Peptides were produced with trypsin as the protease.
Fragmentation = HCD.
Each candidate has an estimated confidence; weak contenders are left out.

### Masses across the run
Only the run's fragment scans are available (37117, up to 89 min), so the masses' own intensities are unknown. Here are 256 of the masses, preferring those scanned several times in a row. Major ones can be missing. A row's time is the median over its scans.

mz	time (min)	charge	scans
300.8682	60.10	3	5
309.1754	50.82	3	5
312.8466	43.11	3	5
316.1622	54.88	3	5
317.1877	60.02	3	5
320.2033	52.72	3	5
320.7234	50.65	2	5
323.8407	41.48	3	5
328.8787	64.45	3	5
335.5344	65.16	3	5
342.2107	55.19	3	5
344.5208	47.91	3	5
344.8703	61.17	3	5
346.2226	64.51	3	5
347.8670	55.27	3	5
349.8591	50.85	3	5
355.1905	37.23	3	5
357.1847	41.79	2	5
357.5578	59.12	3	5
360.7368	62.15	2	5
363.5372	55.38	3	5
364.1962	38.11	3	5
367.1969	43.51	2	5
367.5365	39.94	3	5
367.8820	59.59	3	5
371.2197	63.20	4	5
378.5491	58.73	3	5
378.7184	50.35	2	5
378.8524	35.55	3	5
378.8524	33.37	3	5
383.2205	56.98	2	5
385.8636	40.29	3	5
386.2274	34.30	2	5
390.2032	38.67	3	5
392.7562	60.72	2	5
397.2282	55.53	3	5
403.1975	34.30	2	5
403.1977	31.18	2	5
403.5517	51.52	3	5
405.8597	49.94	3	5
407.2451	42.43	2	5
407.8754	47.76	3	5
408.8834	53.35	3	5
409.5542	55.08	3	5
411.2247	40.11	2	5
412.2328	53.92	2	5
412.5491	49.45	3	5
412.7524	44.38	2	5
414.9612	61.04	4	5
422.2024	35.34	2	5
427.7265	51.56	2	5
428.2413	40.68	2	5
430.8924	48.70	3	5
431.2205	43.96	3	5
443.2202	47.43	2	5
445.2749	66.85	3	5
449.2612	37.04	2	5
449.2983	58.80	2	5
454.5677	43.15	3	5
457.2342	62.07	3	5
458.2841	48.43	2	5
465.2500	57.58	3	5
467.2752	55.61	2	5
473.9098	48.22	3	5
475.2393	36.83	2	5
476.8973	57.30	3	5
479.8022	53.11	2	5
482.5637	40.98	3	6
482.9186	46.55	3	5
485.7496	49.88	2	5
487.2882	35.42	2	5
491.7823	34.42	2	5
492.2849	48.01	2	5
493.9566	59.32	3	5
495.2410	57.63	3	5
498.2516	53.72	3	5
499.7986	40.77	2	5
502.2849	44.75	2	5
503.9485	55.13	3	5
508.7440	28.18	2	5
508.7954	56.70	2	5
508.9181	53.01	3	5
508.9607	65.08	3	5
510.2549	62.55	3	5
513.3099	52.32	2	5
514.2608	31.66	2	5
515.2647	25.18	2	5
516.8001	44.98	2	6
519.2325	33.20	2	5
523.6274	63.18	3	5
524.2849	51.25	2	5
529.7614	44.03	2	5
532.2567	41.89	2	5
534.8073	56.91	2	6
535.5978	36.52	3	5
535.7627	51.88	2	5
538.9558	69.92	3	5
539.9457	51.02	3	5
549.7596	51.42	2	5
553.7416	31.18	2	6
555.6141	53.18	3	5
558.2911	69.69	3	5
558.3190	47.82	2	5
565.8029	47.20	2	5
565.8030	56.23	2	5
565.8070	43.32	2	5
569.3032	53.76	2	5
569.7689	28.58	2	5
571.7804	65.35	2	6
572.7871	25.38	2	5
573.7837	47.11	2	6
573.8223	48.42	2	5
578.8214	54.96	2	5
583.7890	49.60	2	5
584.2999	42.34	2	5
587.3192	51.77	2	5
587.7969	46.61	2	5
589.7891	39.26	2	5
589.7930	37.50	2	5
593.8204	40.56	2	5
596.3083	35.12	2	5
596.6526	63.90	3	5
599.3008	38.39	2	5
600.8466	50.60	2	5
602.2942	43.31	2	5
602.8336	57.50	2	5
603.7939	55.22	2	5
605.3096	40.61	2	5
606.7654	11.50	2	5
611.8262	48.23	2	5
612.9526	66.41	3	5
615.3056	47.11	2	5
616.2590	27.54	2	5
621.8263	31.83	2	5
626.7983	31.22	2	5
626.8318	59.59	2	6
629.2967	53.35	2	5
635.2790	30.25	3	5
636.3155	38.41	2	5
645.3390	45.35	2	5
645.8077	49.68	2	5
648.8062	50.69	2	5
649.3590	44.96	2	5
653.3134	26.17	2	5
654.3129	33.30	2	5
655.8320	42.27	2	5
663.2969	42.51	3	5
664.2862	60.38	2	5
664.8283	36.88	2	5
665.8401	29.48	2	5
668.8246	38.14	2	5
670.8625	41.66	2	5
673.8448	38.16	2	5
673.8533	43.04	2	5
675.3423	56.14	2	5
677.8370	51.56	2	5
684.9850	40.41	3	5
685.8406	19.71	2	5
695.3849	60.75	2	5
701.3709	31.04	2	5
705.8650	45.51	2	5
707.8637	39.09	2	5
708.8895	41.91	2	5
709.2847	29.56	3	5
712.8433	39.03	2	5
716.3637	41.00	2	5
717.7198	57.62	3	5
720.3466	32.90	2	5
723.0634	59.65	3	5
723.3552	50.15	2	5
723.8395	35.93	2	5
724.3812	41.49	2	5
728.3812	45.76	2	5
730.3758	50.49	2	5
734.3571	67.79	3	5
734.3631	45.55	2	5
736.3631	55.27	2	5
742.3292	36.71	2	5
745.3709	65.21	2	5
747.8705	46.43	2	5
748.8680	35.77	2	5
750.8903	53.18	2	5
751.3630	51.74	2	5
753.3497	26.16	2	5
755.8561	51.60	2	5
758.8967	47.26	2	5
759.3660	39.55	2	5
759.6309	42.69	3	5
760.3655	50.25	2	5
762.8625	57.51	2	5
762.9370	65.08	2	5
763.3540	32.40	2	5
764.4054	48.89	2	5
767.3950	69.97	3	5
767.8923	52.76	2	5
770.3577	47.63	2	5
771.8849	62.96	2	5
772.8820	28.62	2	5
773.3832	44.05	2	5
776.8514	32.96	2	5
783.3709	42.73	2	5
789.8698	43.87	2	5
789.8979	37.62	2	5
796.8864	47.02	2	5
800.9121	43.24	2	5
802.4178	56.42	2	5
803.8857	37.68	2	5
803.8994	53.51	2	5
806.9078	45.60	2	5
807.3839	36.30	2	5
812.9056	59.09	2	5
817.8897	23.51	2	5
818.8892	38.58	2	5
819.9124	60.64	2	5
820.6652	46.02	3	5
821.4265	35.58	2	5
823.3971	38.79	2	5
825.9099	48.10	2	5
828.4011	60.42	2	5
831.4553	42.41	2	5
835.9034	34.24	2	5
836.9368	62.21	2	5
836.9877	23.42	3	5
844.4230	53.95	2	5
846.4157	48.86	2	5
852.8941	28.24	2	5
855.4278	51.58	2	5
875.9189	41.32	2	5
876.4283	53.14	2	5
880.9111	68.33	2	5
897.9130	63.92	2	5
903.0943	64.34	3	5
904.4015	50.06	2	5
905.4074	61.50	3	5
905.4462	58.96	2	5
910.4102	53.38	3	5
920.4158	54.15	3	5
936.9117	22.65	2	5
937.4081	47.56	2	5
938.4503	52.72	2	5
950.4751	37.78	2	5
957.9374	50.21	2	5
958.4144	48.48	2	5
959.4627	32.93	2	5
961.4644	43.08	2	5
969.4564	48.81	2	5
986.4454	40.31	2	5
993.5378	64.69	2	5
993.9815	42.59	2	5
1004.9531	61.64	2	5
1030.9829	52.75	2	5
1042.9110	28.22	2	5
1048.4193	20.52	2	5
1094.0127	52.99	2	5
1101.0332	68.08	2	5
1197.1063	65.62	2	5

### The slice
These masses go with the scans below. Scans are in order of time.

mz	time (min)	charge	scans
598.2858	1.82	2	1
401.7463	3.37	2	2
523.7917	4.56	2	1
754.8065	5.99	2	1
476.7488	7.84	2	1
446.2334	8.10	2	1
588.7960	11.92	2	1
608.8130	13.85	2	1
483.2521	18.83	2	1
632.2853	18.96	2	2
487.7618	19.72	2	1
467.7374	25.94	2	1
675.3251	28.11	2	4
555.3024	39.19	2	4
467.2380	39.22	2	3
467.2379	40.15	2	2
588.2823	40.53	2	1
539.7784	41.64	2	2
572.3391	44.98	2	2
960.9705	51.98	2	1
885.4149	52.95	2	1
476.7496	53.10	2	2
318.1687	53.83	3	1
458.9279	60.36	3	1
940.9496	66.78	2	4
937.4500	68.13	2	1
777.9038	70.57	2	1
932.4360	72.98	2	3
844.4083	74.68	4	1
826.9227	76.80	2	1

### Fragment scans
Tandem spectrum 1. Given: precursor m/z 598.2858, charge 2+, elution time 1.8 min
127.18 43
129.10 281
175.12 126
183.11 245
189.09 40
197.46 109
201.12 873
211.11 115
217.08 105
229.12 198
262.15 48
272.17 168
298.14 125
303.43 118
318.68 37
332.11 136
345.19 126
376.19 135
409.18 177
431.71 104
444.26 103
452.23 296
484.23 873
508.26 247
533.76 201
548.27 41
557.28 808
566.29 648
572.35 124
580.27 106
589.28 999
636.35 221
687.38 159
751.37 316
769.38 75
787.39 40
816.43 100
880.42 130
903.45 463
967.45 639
Ranked matches:
* EVSEDKVM[Oxidation]SR, probability 99%
Annotated peaks: 175.12 y1; 262.15 y2; 409.18 y3; 508.26 y4; 636.35 y5; 318.68 y5^2; 751.37 y6; 376.19 y6^2; 880.42 y7; 967.45 y8; 484.23 y8^2; 533.76 y9^2; 229.12 b2; 787.39 b7; 345.19 y3-64; 444.26 y4-64; 572.35 y5-64; 687.38 y6-64; 816.43 y7-64; 431.71 y7-18^2; 903.45 y8-64; 452.23 y8-64^2; 211.11 b2-18; 298.14 b3-18; 769.38 b7-18; 201.12 a2; 566.29 prec-64^2; 589.28 prec-18^2; 189.09 SE-28 internal; 217.08 SE internal; 332.11 SED internal

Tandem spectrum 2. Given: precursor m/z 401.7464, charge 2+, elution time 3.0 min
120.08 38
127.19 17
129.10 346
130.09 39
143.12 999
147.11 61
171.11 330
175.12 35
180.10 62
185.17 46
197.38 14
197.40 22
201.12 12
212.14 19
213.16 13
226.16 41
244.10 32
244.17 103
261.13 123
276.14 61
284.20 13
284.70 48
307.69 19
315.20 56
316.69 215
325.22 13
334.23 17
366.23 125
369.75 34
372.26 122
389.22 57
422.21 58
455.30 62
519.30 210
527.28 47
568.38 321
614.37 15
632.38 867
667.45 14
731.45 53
Ranked matches:
* AVLM[Oxidation]KPK, probability 95%
Annotated peaks: 147.11 y1; 244.17 y2; 372.26 y3; 519.30 y4; 632.38 y5; 316.69 y5^2; 731.45 y6; 366.23 y6^2; 171.11 b2; 284.20 b3; 129.10 y1-18; 130.09 y1-17; 226.16 y2-18; 455.30 y4-64; 568.38 y5-64; 284.70 y5-64^2; 667.45 y6-64; 334.23 y6-64^2; 143.12 a2; 369.75 prec-64^2; 185.17 VL-28 internal; 213.16 VL internal; 261.13 LM[Oxidation] internal; 276.14 M[Oxidation]K internal; 389.22 LM[Oxidation]K internal

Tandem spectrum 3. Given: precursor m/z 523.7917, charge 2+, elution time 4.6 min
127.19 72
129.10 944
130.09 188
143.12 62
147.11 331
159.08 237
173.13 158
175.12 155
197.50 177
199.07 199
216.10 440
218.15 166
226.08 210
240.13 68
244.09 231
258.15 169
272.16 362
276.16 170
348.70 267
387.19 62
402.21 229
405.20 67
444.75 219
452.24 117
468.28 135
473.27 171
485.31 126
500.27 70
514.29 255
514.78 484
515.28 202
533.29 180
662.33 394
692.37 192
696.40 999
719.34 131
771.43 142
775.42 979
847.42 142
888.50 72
Ranked matches:
* TGIIEKEEK, probability 99%
Annotated peaks: 147.11 y1; 276.16 y2; 405.20 y3; 533.29 y4; 662.33 y5; 775.42 y6; 888.50 y7; 444.75 y7^2; 473.27 y8^2; 159.08 b2; 272.16 b3; 514.29 b5; 771.43 b7; 129.10 y1-18; 130.09 y1-17; 258.15 y2-18; 387.19 y3-18; 514.78 prec-18^2; 515.28 prec-17^2; 500.27 IEKE internal

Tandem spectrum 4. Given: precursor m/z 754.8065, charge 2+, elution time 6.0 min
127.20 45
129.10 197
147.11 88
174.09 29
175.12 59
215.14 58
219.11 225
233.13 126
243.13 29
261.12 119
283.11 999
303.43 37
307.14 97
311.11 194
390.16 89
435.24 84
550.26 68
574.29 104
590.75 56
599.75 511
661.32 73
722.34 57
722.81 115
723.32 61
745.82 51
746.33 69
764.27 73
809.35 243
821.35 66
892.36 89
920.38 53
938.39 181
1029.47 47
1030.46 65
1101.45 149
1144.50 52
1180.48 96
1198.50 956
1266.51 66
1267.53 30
Ranked matches:
* M[Oxidation]YPYEGSDDKC[Carbamidomethyl]K, probability 99%
Annotated peaks: 147.11 y1; 307.14 y2; 435.24 y3; 550.26 y4; 809.35 y7; 938.39 y8; 1101.45 y9; 1198.50 y10; 599.75 y10^2; 311.11 b2; 129.10 y1-18; 920.38 y8-18; 1180.48 y10-18; 590.75 y10-18^2; 283.11 a2; 722.81 prec-64^2; 233.13 YP-28 internal; 261.12 YP internal; 390.16 PYE internal

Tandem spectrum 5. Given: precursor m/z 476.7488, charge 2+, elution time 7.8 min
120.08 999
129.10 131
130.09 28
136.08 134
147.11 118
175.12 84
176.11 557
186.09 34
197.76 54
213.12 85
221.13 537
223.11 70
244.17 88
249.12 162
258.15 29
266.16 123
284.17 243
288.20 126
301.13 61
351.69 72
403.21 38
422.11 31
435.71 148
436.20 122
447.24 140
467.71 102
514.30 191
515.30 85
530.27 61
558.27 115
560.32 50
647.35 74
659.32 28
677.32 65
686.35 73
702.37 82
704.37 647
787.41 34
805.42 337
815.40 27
Ranked matches:
* FTGSIYHK, probability 99%
Annotated peaks: 147.11 y1; 284.17 y2; 447.24 y3; 560.32 y4; 647.35 y5; 704.37 y6; 805.42 y7; 403.21 y7^2; 249.12 b2; 129.10 y1-18; 130.09 y1-17; 266.16 y2-18; 787.41 y7-18; 221.13 a2; 258.15 GSI internal; 301.13 YH internal; 120.08 immonium F; 136.08 immonium Y

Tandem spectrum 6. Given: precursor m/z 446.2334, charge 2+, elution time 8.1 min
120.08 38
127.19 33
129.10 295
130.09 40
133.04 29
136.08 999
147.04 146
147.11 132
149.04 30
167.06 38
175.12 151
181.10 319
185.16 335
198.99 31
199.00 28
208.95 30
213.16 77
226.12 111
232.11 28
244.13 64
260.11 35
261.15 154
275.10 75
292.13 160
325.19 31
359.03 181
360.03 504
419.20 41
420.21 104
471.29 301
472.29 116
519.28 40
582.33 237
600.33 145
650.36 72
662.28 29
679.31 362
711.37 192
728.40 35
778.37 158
Ranked matches:
* IVC[Carbamidomethyl]VGSEK, probability 75%
* LVC[Carbamidomethyl]GISDK, probability 20%
Annotated peaks (best match): 147.11 y1; 420.21 y4; 519.28 y5; 679.31 y6; 778.37 y7; 213.16 b2; 129.10 y1-18; 130.09 y1-17; 662.28 y6-17; 185.16 a2; 226.12 VGS-18 internal; 244.13 VGS internal; 133.04 immonium C(cam)

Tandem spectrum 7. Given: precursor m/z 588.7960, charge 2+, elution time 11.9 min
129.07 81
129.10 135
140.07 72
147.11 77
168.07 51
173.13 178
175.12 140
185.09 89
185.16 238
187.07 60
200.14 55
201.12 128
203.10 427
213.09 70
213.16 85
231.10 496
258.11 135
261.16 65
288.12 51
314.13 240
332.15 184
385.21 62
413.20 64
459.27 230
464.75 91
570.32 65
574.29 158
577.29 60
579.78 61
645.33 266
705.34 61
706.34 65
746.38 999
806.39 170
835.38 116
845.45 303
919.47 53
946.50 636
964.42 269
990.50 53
Ranked matches:
* TETVTADNGIR, probability 99%
Annotated peaks: 175.12 y1; 459.27 y4; 574.29 y5; 645.33 y6; 746.38 y7; 845.45 y8; 946.50 y9; 231.10 b2; 332.15 b3; 464.75 y9-18^2; 213.09 b2-18; 314.13 b3-18; 413.20 b4-18; 203.10 a2; 173.13 TV-28 internal; 187.07 AD internal; 201.12 TV internal; 288.12 TAD internal

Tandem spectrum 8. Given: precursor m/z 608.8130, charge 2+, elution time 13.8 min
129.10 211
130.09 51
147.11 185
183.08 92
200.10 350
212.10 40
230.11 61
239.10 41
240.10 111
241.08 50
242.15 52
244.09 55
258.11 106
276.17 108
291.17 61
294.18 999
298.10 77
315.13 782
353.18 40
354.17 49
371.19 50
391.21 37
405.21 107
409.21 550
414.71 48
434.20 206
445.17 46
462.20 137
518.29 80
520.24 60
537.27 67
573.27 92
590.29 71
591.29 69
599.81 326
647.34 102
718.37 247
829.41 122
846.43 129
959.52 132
Ranked matches:
* QEIQAEINSGK, probability 99%
Annotated peaks: 147.11 y1; 291.17 y3; 405.21 y4; 518.29 y5; 647.34 y6; 718.37 y7; 846.43 y8; 959.52 y9; 258.11 b2; 371.19 b3; 129.10 y1-18; 130.09 y1-17; 829.41 y8-17; 414.71 y8-18^2; 240.10 b2-18; 241.08 b2-17; 353.18 b3-18; 354.17 b3-17; 230.11 a2; 599.81 prec-18^2

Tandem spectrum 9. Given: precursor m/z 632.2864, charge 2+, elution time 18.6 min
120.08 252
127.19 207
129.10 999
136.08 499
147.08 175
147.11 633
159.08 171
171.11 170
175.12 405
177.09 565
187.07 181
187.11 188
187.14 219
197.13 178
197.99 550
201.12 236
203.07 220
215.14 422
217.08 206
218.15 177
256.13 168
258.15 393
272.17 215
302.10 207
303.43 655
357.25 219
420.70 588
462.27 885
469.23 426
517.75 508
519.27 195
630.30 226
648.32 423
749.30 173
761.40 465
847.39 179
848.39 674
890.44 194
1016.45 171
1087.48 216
Ranked matches: unknown

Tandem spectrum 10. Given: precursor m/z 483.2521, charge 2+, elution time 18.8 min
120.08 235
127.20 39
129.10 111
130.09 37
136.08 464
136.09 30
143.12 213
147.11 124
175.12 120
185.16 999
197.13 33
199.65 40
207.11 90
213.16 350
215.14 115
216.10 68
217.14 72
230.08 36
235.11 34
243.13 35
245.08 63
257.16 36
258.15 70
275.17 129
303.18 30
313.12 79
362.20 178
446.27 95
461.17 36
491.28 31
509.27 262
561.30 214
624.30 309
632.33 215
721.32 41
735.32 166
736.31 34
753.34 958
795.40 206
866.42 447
Ranked matches:
* VLEDFSQK, probability 99%
Annotated peaks: 147.11 y1; 275.17 y2; 362.20 y3; 509.27 y4; 624.30 y5; 753.34 y6; 866.42 y7; 213.16 b2; 129.10 y1-18; 130.09 y1-17; 257.16 y2-18; 258.15 y2-17; 735.32 y6-18; 736.31 y6-17; 185.16 a2; 207.11 FS-28 internal; 215.14 LE-28 internal; 216.10 SQ internal; 235.11 FS internal; 243.13 LE internal; 245.08 ED internal; 120.08 immonium F

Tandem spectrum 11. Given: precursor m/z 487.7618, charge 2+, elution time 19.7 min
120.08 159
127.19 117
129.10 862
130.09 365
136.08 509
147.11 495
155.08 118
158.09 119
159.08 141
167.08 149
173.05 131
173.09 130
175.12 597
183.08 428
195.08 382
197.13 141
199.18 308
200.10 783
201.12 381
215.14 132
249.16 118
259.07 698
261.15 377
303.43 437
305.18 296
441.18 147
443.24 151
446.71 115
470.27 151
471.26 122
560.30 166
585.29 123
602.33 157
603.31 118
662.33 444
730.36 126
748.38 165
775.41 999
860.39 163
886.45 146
Ranked matches:
* AQLDELTGK, probability 75%
Annotated peaks: 147.11 y1; 305.18 y3; 662.33 y6; 775.41 y7; 200.10 b2; 129.10 y1-18; 130.09 y1-17; 201.12 y4-17^2; 886.45 y8-17; 443.24 y8-18^2; 183.08 b2-17

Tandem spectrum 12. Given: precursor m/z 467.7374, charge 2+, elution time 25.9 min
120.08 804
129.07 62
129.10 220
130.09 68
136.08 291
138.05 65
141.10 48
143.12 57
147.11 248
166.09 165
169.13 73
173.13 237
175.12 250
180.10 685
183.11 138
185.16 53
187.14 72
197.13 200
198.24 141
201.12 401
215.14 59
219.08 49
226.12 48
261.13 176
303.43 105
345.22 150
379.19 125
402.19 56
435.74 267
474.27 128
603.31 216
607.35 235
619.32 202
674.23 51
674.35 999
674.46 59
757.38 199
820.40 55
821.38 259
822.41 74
Ranked matches:
* LM[Oxidation]AEEGIR, probability 99%
Annotated peaks: 175.12 y1; 345.22 y3; 474.27 y4; 603.31 y5; 674.35 y6; 821.38 y7; 261.13 b2; 757.38 y7-64; 402.19 y7-18^2; 197.13 b2-64; 435.74 prec-64^2

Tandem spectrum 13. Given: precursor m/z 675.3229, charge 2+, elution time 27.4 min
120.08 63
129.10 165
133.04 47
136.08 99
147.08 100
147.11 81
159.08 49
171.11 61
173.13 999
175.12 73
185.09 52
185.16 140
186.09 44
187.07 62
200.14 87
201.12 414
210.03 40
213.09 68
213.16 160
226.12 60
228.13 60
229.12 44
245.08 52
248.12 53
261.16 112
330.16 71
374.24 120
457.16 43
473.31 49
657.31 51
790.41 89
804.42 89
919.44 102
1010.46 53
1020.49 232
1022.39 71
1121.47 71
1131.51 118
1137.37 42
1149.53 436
Ranked matches:
* TVETDESDVLNK, probability 99%
Annotated peaks: 147.11 y1; 261.16 y2; 374.24 y3; 473.31 y4; 804.42 y7; 919.44 y8; 1020.49 y9; 1149.53 y10; 201.12 b2; 330.16 b3; 129.10 y1-18; 1131.51 y10-18; 173.13 a2; 185.16 VL-28 internal; 200.14 LN-28 internal; 213.16 VL internal; 228.13 LN internal; 229.12 VE internal; 245.08 DE internal

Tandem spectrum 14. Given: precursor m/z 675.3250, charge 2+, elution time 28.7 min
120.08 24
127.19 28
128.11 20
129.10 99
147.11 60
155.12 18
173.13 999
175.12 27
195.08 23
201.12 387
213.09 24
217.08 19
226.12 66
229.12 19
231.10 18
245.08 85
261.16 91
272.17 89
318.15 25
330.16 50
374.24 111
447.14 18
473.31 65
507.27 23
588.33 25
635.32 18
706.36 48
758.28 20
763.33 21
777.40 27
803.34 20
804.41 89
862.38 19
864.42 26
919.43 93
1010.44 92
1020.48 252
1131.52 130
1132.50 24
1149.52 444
The same precursor as scan 13. Recurring here: scan 13's y1, y2, y3, y4, y7, y8, y9 and y10.
Ranked matches:
* TVETDESDVLNK, probability 99%
Annotated peaks: 147.11 y1; 261.16 y2; 374.24 y3; 473.31 y4; 588.33 y5; 804.41 y7; 919.43 y8; 1020.48 y9; 1149.52 y10; 201.12 b2; 330.16 b3; 129.10 y1-18; 1131.52 y10-18; 1132.50 y10-17; 173.13 a2; 213.09 ET-18 internal; 217.08 TD internal; 229.12 VE internal; 231.10 ET internal; 245.08 DE internal; 447.14 DESD internal

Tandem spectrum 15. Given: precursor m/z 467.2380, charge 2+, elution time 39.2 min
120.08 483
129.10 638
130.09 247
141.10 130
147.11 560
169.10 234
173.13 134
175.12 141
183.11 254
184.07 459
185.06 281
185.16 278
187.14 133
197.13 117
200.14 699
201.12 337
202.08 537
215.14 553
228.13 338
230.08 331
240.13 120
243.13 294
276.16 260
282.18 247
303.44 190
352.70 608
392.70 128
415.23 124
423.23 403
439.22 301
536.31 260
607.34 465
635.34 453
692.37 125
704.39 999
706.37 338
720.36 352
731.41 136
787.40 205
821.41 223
Ranked matches:
* NDPALFEK, probability 99%
Annotated peaks: 147.11 y1; 276.16 y2; 423.23 y3; 536.31 y4; 607.34 y5; 704.39 y6; 352.70 y6^2; 230.08 b2; 129.10 y1-18; 130.09 y1-17; 202.08 a2; 282.18 PAL internal; 120.08 immonium F

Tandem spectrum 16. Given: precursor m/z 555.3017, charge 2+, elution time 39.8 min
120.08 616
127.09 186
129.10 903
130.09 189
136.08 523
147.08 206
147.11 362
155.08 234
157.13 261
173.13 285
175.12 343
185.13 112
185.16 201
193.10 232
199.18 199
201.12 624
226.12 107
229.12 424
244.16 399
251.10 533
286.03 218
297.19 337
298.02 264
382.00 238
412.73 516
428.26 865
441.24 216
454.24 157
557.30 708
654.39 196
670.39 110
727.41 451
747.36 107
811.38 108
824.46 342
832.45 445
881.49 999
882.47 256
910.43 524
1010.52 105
Ranked matches:
* VEGPGIEPGVR, probability 99%
Annotated peaks: 175.12 y1; 428.26 y4; 557.30 y5; 670.39 y6; 727.41 y7; 824.46 y8; 412.73 y8^2; 881.49 y9; 441.24 y9^2; 1010.52 y10; 229.12 b2; 201.12 a2; 127.09 GP-28 internal; 155.08 GP internal

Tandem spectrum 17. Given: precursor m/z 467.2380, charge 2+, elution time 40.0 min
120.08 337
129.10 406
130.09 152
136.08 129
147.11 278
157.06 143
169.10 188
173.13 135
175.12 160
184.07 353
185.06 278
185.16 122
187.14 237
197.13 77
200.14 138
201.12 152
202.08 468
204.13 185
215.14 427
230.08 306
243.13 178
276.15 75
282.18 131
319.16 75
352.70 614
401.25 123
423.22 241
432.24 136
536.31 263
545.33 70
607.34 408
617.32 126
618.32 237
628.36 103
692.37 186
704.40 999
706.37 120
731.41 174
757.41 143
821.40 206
The same precursor as scan 15. The peaks in common include scan 15's b2, y1, y2, y3, y4, y5, y6 and y6^2.
Ranked matches:
* NDPALFEK, probability 99%
Annotated peaks: 147.11 y1; 276.15 y2; 423.22 y3; 536.31 y4; 607.34 y5; 704.40 y6; 352.70 y6^2; 230.08 b2; 129.10 y1-18; 130.09 y1-17; 202.08 a2; 169.10 PA internal; 282.18 PAL internal; 120.08 immonium F

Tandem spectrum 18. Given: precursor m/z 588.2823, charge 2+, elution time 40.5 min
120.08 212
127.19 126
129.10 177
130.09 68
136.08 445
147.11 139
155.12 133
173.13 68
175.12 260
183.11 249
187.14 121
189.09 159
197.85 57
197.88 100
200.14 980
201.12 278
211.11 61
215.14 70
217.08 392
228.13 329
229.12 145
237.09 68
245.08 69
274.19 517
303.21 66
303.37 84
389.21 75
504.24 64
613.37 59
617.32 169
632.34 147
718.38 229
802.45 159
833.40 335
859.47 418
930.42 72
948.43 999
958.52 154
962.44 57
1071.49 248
Ranked matches:
* NLDDTIDDVR, probability 99%
Annotated peaks: 175.12 y1; 274.19 y2; 389.21 y3; 504.24 y4; 617.32 y5; 718.38 y6; 833.40 y7; 948.43 y8; 228.13 b2; 930.42 y8-18; 211.11 b2-17; 200.14 a2; 187.14 TI-28 internal; 189.09 DT-28 internal; 201.12 LD-28 internal; 215.14 TI internal; 217.08 DT internal; 229.12 LD internal

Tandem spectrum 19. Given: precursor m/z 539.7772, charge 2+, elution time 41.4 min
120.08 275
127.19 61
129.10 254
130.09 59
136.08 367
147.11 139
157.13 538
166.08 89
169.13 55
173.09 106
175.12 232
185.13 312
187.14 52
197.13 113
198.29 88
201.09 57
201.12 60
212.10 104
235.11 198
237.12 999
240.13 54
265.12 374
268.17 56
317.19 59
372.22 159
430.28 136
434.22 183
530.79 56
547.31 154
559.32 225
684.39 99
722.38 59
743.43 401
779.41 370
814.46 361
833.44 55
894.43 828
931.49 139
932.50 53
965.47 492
Ranked matches:
* IADGYELAAR, probability 90%
Annotated peaks: 175.12 y1; 317.19 y3; 430.28 y4; 559.32 y5; 722.38 y6; 779.41 y7; 894.43 y8; 965.47 y9; 185.13 b2; 157.13 a2; 136.08 immonium Y

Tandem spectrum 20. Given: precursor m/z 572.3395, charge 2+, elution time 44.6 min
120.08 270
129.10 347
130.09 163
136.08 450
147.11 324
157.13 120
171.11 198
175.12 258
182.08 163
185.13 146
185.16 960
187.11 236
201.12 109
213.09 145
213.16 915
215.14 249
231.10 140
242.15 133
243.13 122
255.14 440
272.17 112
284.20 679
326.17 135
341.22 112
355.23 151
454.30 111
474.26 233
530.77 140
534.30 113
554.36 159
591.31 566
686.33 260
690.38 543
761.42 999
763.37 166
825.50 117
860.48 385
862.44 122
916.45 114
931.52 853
Ranked matches:
* VLAVAVGTQASK, probability 99%
Annotated peaks: 147.11 y1; 591.31 y6; 690.38 y7; 761.42 y8; 860.48 y9; 931.52 y10; 213.16 b2; 284.20 b3; 454.30 b5; 129.10 y1-18; 130.09 y1-17; 185.16 a2; 157.13 LA-28 internal; 171.11 AV internal; 185.13 LA internal; 242.15 AVA internal; 341.22 AVAV internal

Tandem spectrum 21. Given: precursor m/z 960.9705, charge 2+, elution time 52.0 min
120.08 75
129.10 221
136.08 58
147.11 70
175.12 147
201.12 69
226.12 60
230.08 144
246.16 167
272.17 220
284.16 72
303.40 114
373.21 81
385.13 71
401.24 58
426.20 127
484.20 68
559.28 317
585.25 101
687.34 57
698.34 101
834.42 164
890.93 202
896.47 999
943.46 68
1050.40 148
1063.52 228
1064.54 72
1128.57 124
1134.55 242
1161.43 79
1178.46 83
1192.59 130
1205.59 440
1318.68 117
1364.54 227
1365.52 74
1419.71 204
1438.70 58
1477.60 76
Ranked matches:
* DGTEVTIAATQFQPTDAR, probability 99%
Annotated peaks: 175.12 y1; 246.16 y2; 559.28 y5; 687.34 y6; 1063.52 y9; 1134.55 y10; 1205.59 y11; 1318.68 y12; 1419.71 y13; 385.13 b4-18; 484.20 b5-18; 585.25 b6-18; 698.34 b7-18; 201.12 VT internal; 226.12 QP internal; 120.08 immonium F

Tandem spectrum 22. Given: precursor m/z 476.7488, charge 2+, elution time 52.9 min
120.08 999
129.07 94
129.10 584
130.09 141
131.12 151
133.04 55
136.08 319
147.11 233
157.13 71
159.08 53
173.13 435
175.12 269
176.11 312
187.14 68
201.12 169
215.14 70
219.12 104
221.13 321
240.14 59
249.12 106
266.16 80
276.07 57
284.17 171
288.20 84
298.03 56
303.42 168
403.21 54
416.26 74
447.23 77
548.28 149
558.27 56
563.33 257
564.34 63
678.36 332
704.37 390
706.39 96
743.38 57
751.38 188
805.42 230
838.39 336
Same precursor as scan 5, but 45 min later. Recurring here: that scan's b2, y1, y2, y3, y6, y7 and y7^2.
Ranked matches:
* FTGSIYHK, probability 99%
Annotated peaks: 147.11 y1; 284.17 y2; 447.23 y3; 704.37 y6; 805.42 y7; 403.21 y7^2; 249.12 b2; 129.10 y1-18; 130.09 y1-17; 266.16 y2-18; 221.13 a2; 159.08 TG internal; 173.13 SI-28 internal; 201.12 SI internal; 120.08 immonium F; 136.08 immonium Y

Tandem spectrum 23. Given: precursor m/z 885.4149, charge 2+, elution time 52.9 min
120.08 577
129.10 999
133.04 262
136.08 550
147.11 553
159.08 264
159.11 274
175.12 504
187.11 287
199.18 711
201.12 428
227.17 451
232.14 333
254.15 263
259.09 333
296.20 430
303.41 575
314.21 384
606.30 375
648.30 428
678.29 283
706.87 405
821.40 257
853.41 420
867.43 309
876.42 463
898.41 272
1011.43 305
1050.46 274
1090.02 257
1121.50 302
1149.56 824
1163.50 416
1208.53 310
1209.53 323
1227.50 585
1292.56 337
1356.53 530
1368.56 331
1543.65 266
Ranked matches:
* LLSVESEEM[Oxidation]EGTWSR at M+1, probability 99%
Annotated peaks: 175.12 y1; 606.30 y5; 1011.43 y8; 1227.50 y10; 1356.53 y11; 227.17 b2; 314.21 b3; 1163.50 b10; 296.20 b3-18; 199.18 a2

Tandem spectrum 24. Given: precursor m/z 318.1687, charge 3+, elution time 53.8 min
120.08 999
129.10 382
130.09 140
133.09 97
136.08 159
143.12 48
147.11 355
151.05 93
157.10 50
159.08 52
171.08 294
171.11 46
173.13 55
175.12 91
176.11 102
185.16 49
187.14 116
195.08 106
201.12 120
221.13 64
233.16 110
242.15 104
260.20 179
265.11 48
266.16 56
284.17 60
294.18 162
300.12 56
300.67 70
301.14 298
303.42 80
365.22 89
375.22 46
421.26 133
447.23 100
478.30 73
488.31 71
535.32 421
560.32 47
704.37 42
Same neutral mass as scan 5, in a different charge state, but 46 min later. Shared peaks include that scan's y1, y2, y3, y4 and y6.
Ranked matches:
* FTGSIYHK, probability 99%
Annotated peaks: 147.11 y1; 284.17 y2; 447.23 y3; 560.32 y4; 704.37 y6; 129.10 y1-18; 130.09 y1-17; 266.16 y2-18; 221.13 a2; 120.08 immonium F; 136.08 immonium Y

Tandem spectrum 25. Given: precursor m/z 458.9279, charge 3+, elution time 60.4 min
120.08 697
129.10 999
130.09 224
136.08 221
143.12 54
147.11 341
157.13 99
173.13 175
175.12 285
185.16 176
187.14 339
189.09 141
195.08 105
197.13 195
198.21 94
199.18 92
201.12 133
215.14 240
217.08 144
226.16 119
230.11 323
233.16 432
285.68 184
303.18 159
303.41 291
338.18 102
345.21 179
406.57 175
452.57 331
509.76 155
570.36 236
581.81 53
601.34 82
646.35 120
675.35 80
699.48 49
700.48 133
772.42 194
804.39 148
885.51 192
Ranked matches:
* FITQISDPKPTK, probability 90%
Annotated peaks: 147.11 y1; 345.21 y3; 570.36 y5; 285.68 y5^2; 772.42 y7; 885.51 y8; 129.10 y1-18; 130.09 y1-17; 233.16 a2; 120.08 immonium F

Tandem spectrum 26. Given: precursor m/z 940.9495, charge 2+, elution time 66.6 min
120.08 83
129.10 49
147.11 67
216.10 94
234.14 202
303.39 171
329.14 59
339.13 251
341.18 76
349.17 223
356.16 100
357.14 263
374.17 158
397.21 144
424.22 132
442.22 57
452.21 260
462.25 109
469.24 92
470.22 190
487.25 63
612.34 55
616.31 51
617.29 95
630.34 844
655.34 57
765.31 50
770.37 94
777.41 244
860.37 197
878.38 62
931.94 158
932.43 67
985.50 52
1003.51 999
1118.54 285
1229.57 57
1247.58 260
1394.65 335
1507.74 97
Ranked matches:
* QSGTLFEDPEFPAIDSK, probability 99%
Annotated peaks: 147.11 y1; 234.14 y2; 349.17 y3; 462.25 y4; 630.34 y6; 777.41 y7; 1003.51 y9; 1118.54 y10; 1247.58 y11; 1394.65 y12; 1507.74 y13; 216.10 b2; 374.17 b4; 487.25 b5; 878.38 b8; 129.10 y1-18; 612.34 y6-18; 985.50 y9-18; 1229.57 y11-18; 356.16 b4-18; 357.14 b4-17; 469.24 b5-18; 470.22 b5-17; 616.31 b6-18; 617.29 b6-17; 860.37 b8-18; 931.94 prec-18^2; 932.43 prec-17^2; 397.21 PAID internal; 655.34 PEFPAI internal; 120.08 immonium F

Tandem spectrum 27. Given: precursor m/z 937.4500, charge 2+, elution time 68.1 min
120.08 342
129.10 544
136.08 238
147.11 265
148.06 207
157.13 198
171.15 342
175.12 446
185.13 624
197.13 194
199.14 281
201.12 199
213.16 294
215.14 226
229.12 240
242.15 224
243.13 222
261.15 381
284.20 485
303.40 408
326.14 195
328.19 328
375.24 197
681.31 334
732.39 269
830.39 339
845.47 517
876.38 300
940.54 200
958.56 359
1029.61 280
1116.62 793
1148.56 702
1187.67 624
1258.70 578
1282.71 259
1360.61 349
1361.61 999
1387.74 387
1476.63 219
Ranked matches:
* ALVLDPEEC[Carbamidomethyl]DIEELAR at M+2, probability 45%
Annotated peaks: 175.12 y1; 1360.61 y11; 185.13 b2; 284.20 b3; 157.13 a2; 1361.61 y11+i

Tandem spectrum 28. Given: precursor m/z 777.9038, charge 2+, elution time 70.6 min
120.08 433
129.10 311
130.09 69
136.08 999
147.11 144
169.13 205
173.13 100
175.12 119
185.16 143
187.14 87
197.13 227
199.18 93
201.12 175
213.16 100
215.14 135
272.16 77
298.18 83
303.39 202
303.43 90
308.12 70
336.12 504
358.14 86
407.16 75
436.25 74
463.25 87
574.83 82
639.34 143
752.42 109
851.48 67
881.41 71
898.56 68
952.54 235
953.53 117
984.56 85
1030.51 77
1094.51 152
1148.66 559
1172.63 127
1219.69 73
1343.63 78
Ranked matches:
* DGYAPVTVITYLDK, probability 99%
Annotated peaks: 147.11 y1; 639.34 y5; 752.42 y6; 851.48 y7; 952.54 y8; 1148.66 y10; 574.83 y10^2; 1219.69 y11; 336.12 b3; 407.16 b4; 129.10 y1-18; 130.09 y1-17; 308.12 a3; 169.13 PV-28 internal; 173.13 VT-28 internal; 185.16 VI-28 internal; 187.14 IT-28 internal; 197.13 PV internal; 201.12 VT internal; 213.16 VI internal; 215.14 IT internal; 298.18 PVT internal; 136.08 immonium Y

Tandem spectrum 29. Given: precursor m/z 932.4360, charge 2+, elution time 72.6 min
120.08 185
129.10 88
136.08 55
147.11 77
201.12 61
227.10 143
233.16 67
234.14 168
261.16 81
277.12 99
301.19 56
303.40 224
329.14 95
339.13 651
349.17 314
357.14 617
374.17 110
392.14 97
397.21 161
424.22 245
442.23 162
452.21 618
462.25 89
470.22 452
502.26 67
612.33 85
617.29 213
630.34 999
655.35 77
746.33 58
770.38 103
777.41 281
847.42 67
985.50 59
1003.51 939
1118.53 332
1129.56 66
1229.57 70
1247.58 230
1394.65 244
Compared with scan 26, the neutral mass is about 17.03 Da lighter. Recurring here: scan 26's y3, y4, y6, y7, y9, y10, y11 and y12. Moved by the same mass: scan 26's b4 to 357.14, b5 to 470.22.
Ranked matches:
* [Gln->pyro-Glu]-QSGTLFEDPEFPAIDSK, probability 99%
Annotated peaks: 147.11 y1; 234.14 y2; 349.17 y3; 462.25 y4; 630.34 y6; 777.41 y7; 1003.51 y9; 502.26 y9^2; 1118.53 y10; 1247.58 y11; 1394.65 y12; 357.14 b4; 470.22 b5; 617.29 b6; 746.33 b7; 129.10 y1-18; 612.33 y6-18; 985.50 y9-18; 1229.57 y11-18; 339.13 b4-18; 452.21 b5-18; 329.14 a4; 442.23 a5; 227.10 PE internal; 233.16 LF-28 internal; 261.16 LF internal; 277.12 FE internal; 374.17 PEF internal; 392.14 FED internal; 397.21 PAID internal; 120.08 immonium F

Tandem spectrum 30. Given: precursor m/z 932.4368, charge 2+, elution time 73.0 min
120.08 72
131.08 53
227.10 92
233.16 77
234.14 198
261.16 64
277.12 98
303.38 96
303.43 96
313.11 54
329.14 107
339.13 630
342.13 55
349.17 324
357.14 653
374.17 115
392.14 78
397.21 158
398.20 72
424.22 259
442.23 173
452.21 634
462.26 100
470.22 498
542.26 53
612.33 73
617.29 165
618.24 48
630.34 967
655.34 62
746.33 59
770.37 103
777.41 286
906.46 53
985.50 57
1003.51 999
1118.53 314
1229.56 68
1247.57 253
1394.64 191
The same precursor as scan 29 and at about the same time. The peaks in common include that scan's y3, y4, y6, y7, y9, y10, y11 and y12.
Ranked matches:
* [Gln->pyro-Glu]-QSGTLFEDPEFPAIDSK, probability 99%
Annotated peaks: 234.14 y2; 349.17 y3; 462.26 y4; 630.34 y6; 777.41 y7; 906.46 y8; 1003.51 y9; 1118.53 y10; 1247.57 y11; 1394.64 y12; 357.14 b4; 470.22 b5; 617.29 b6; 746.33 b7; 612.33 y6-18; 985.50 y9-18; 1229.56 y11-18; 339.13 b4-18; 452.21 b5-18; 329.14 a4; 442.23 a5; 227.10 PE internal; 233.16 LF-28 internal; 261.16 LF internal; 277.12 FE internal; 342.13 EDP internal; 374.17 PEF internal; 392.14 FED internal; 397.21 PAID internal; 542.26 PEFPA internal; 655.34 PEFPAI internal; 120.08 immonium F

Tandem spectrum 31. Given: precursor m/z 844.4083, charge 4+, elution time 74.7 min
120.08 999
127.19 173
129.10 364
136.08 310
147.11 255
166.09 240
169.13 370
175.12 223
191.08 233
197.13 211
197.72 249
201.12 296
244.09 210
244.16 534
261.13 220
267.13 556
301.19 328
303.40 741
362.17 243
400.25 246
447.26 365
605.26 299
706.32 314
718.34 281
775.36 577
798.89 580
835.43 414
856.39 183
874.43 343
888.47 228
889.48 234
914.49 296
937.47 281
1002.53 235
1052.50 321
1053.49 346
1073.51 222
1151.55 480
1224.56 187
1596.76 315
Ranked matches: unidentified

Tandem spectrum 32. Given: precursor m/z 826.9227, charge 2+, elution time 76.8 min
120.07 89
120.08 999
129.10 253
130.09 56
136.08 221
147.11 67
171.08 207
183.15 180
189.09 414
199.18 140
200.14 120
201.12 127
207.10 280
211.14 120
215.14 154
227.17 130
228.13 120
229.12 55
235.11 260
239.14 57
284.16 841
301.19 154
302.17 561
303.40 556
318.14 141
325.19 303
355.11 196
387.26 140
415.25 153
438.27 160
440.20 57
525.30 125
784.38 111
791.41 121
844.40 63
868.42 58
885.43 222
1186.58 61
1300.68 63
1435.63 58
Ranked matches:
* STLITDGSSPINLFST, probability 90%
Annotated peaks: 120.07 y1; 207.10 y2; 189.09 b2; 302.17 b3; 415.25 b4; 1186.58 b12; 171.08 b2-18; 284.16 b3-18; 844.40 b9-18; 387.26 a4; 183.15 PI-28 internal; 199.18 LI-28 internal; 200.14 IN-28 internal; 211.14 PI internal; 215.14 TL internal; 227.17 LI internal; 228.13 IN internal; 235.11 FS internal; 325.19 PIN internal; 438.27 PINL internal; 120.08 immonium F

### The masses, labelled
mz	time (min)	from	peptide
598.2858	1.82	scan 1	EVSEDKVM[Oxidation]SR
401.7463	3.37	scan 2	AVLM[Oxidation]KPK
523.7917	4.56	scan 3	TGIIEKEEK
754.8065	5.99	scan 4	M[Oxidation]YPYEGSDDKC[Carbamidomethyl]K
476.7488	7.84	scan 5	FTGSIYHK
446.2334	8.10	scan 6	IVC[Carbamidomethyl]VGSEK (uncertain)
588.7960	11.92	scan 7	TETVTADNGIR
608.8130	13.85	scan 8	QEIQAEINSGK
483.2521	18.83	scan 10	VLEDFSQK
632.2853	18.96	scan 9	unassigned
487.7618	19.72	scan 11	AQLDELTGK (uncertain)
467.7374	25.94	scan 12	LM[Oxidation]AEEGIR
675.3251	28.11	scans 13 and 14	TVETDESDVLNK
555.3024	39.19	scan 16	VEGPGIEPGVR
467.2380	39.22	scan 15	NDPALFEK
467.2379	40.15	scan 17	NDPALFEK
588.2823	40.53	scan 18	NLDDTIDDVR
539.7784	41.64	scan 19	IADGYELAAR
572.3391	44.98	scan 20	VLAVAVGTQASK
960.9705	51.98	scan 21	DGTEVTIAATQFQPTDAR
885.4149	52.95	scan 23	LLSVESEEM[Oxidation]EGTWSR at M+1
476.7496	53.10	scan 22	FTGSIYHK
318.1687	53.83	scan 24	FTGSIYHK
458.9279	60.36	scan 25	FITQISDPKPTK
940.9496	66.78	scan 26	QSGTLFEDPEFPAIDSK
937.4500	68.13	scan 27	ALVLDPEEC[Carbamidomethyl]DIEELAR at M+2 (only a guess)
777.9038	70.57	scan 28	DGYAPVTVITYLDK
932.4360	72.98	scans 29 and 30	[Gln->pyro-Glu]-QSGTLFEDPEFPAIDSK
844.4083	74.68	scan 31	unassigned
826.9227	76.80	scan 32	STLITDGSSPINLFST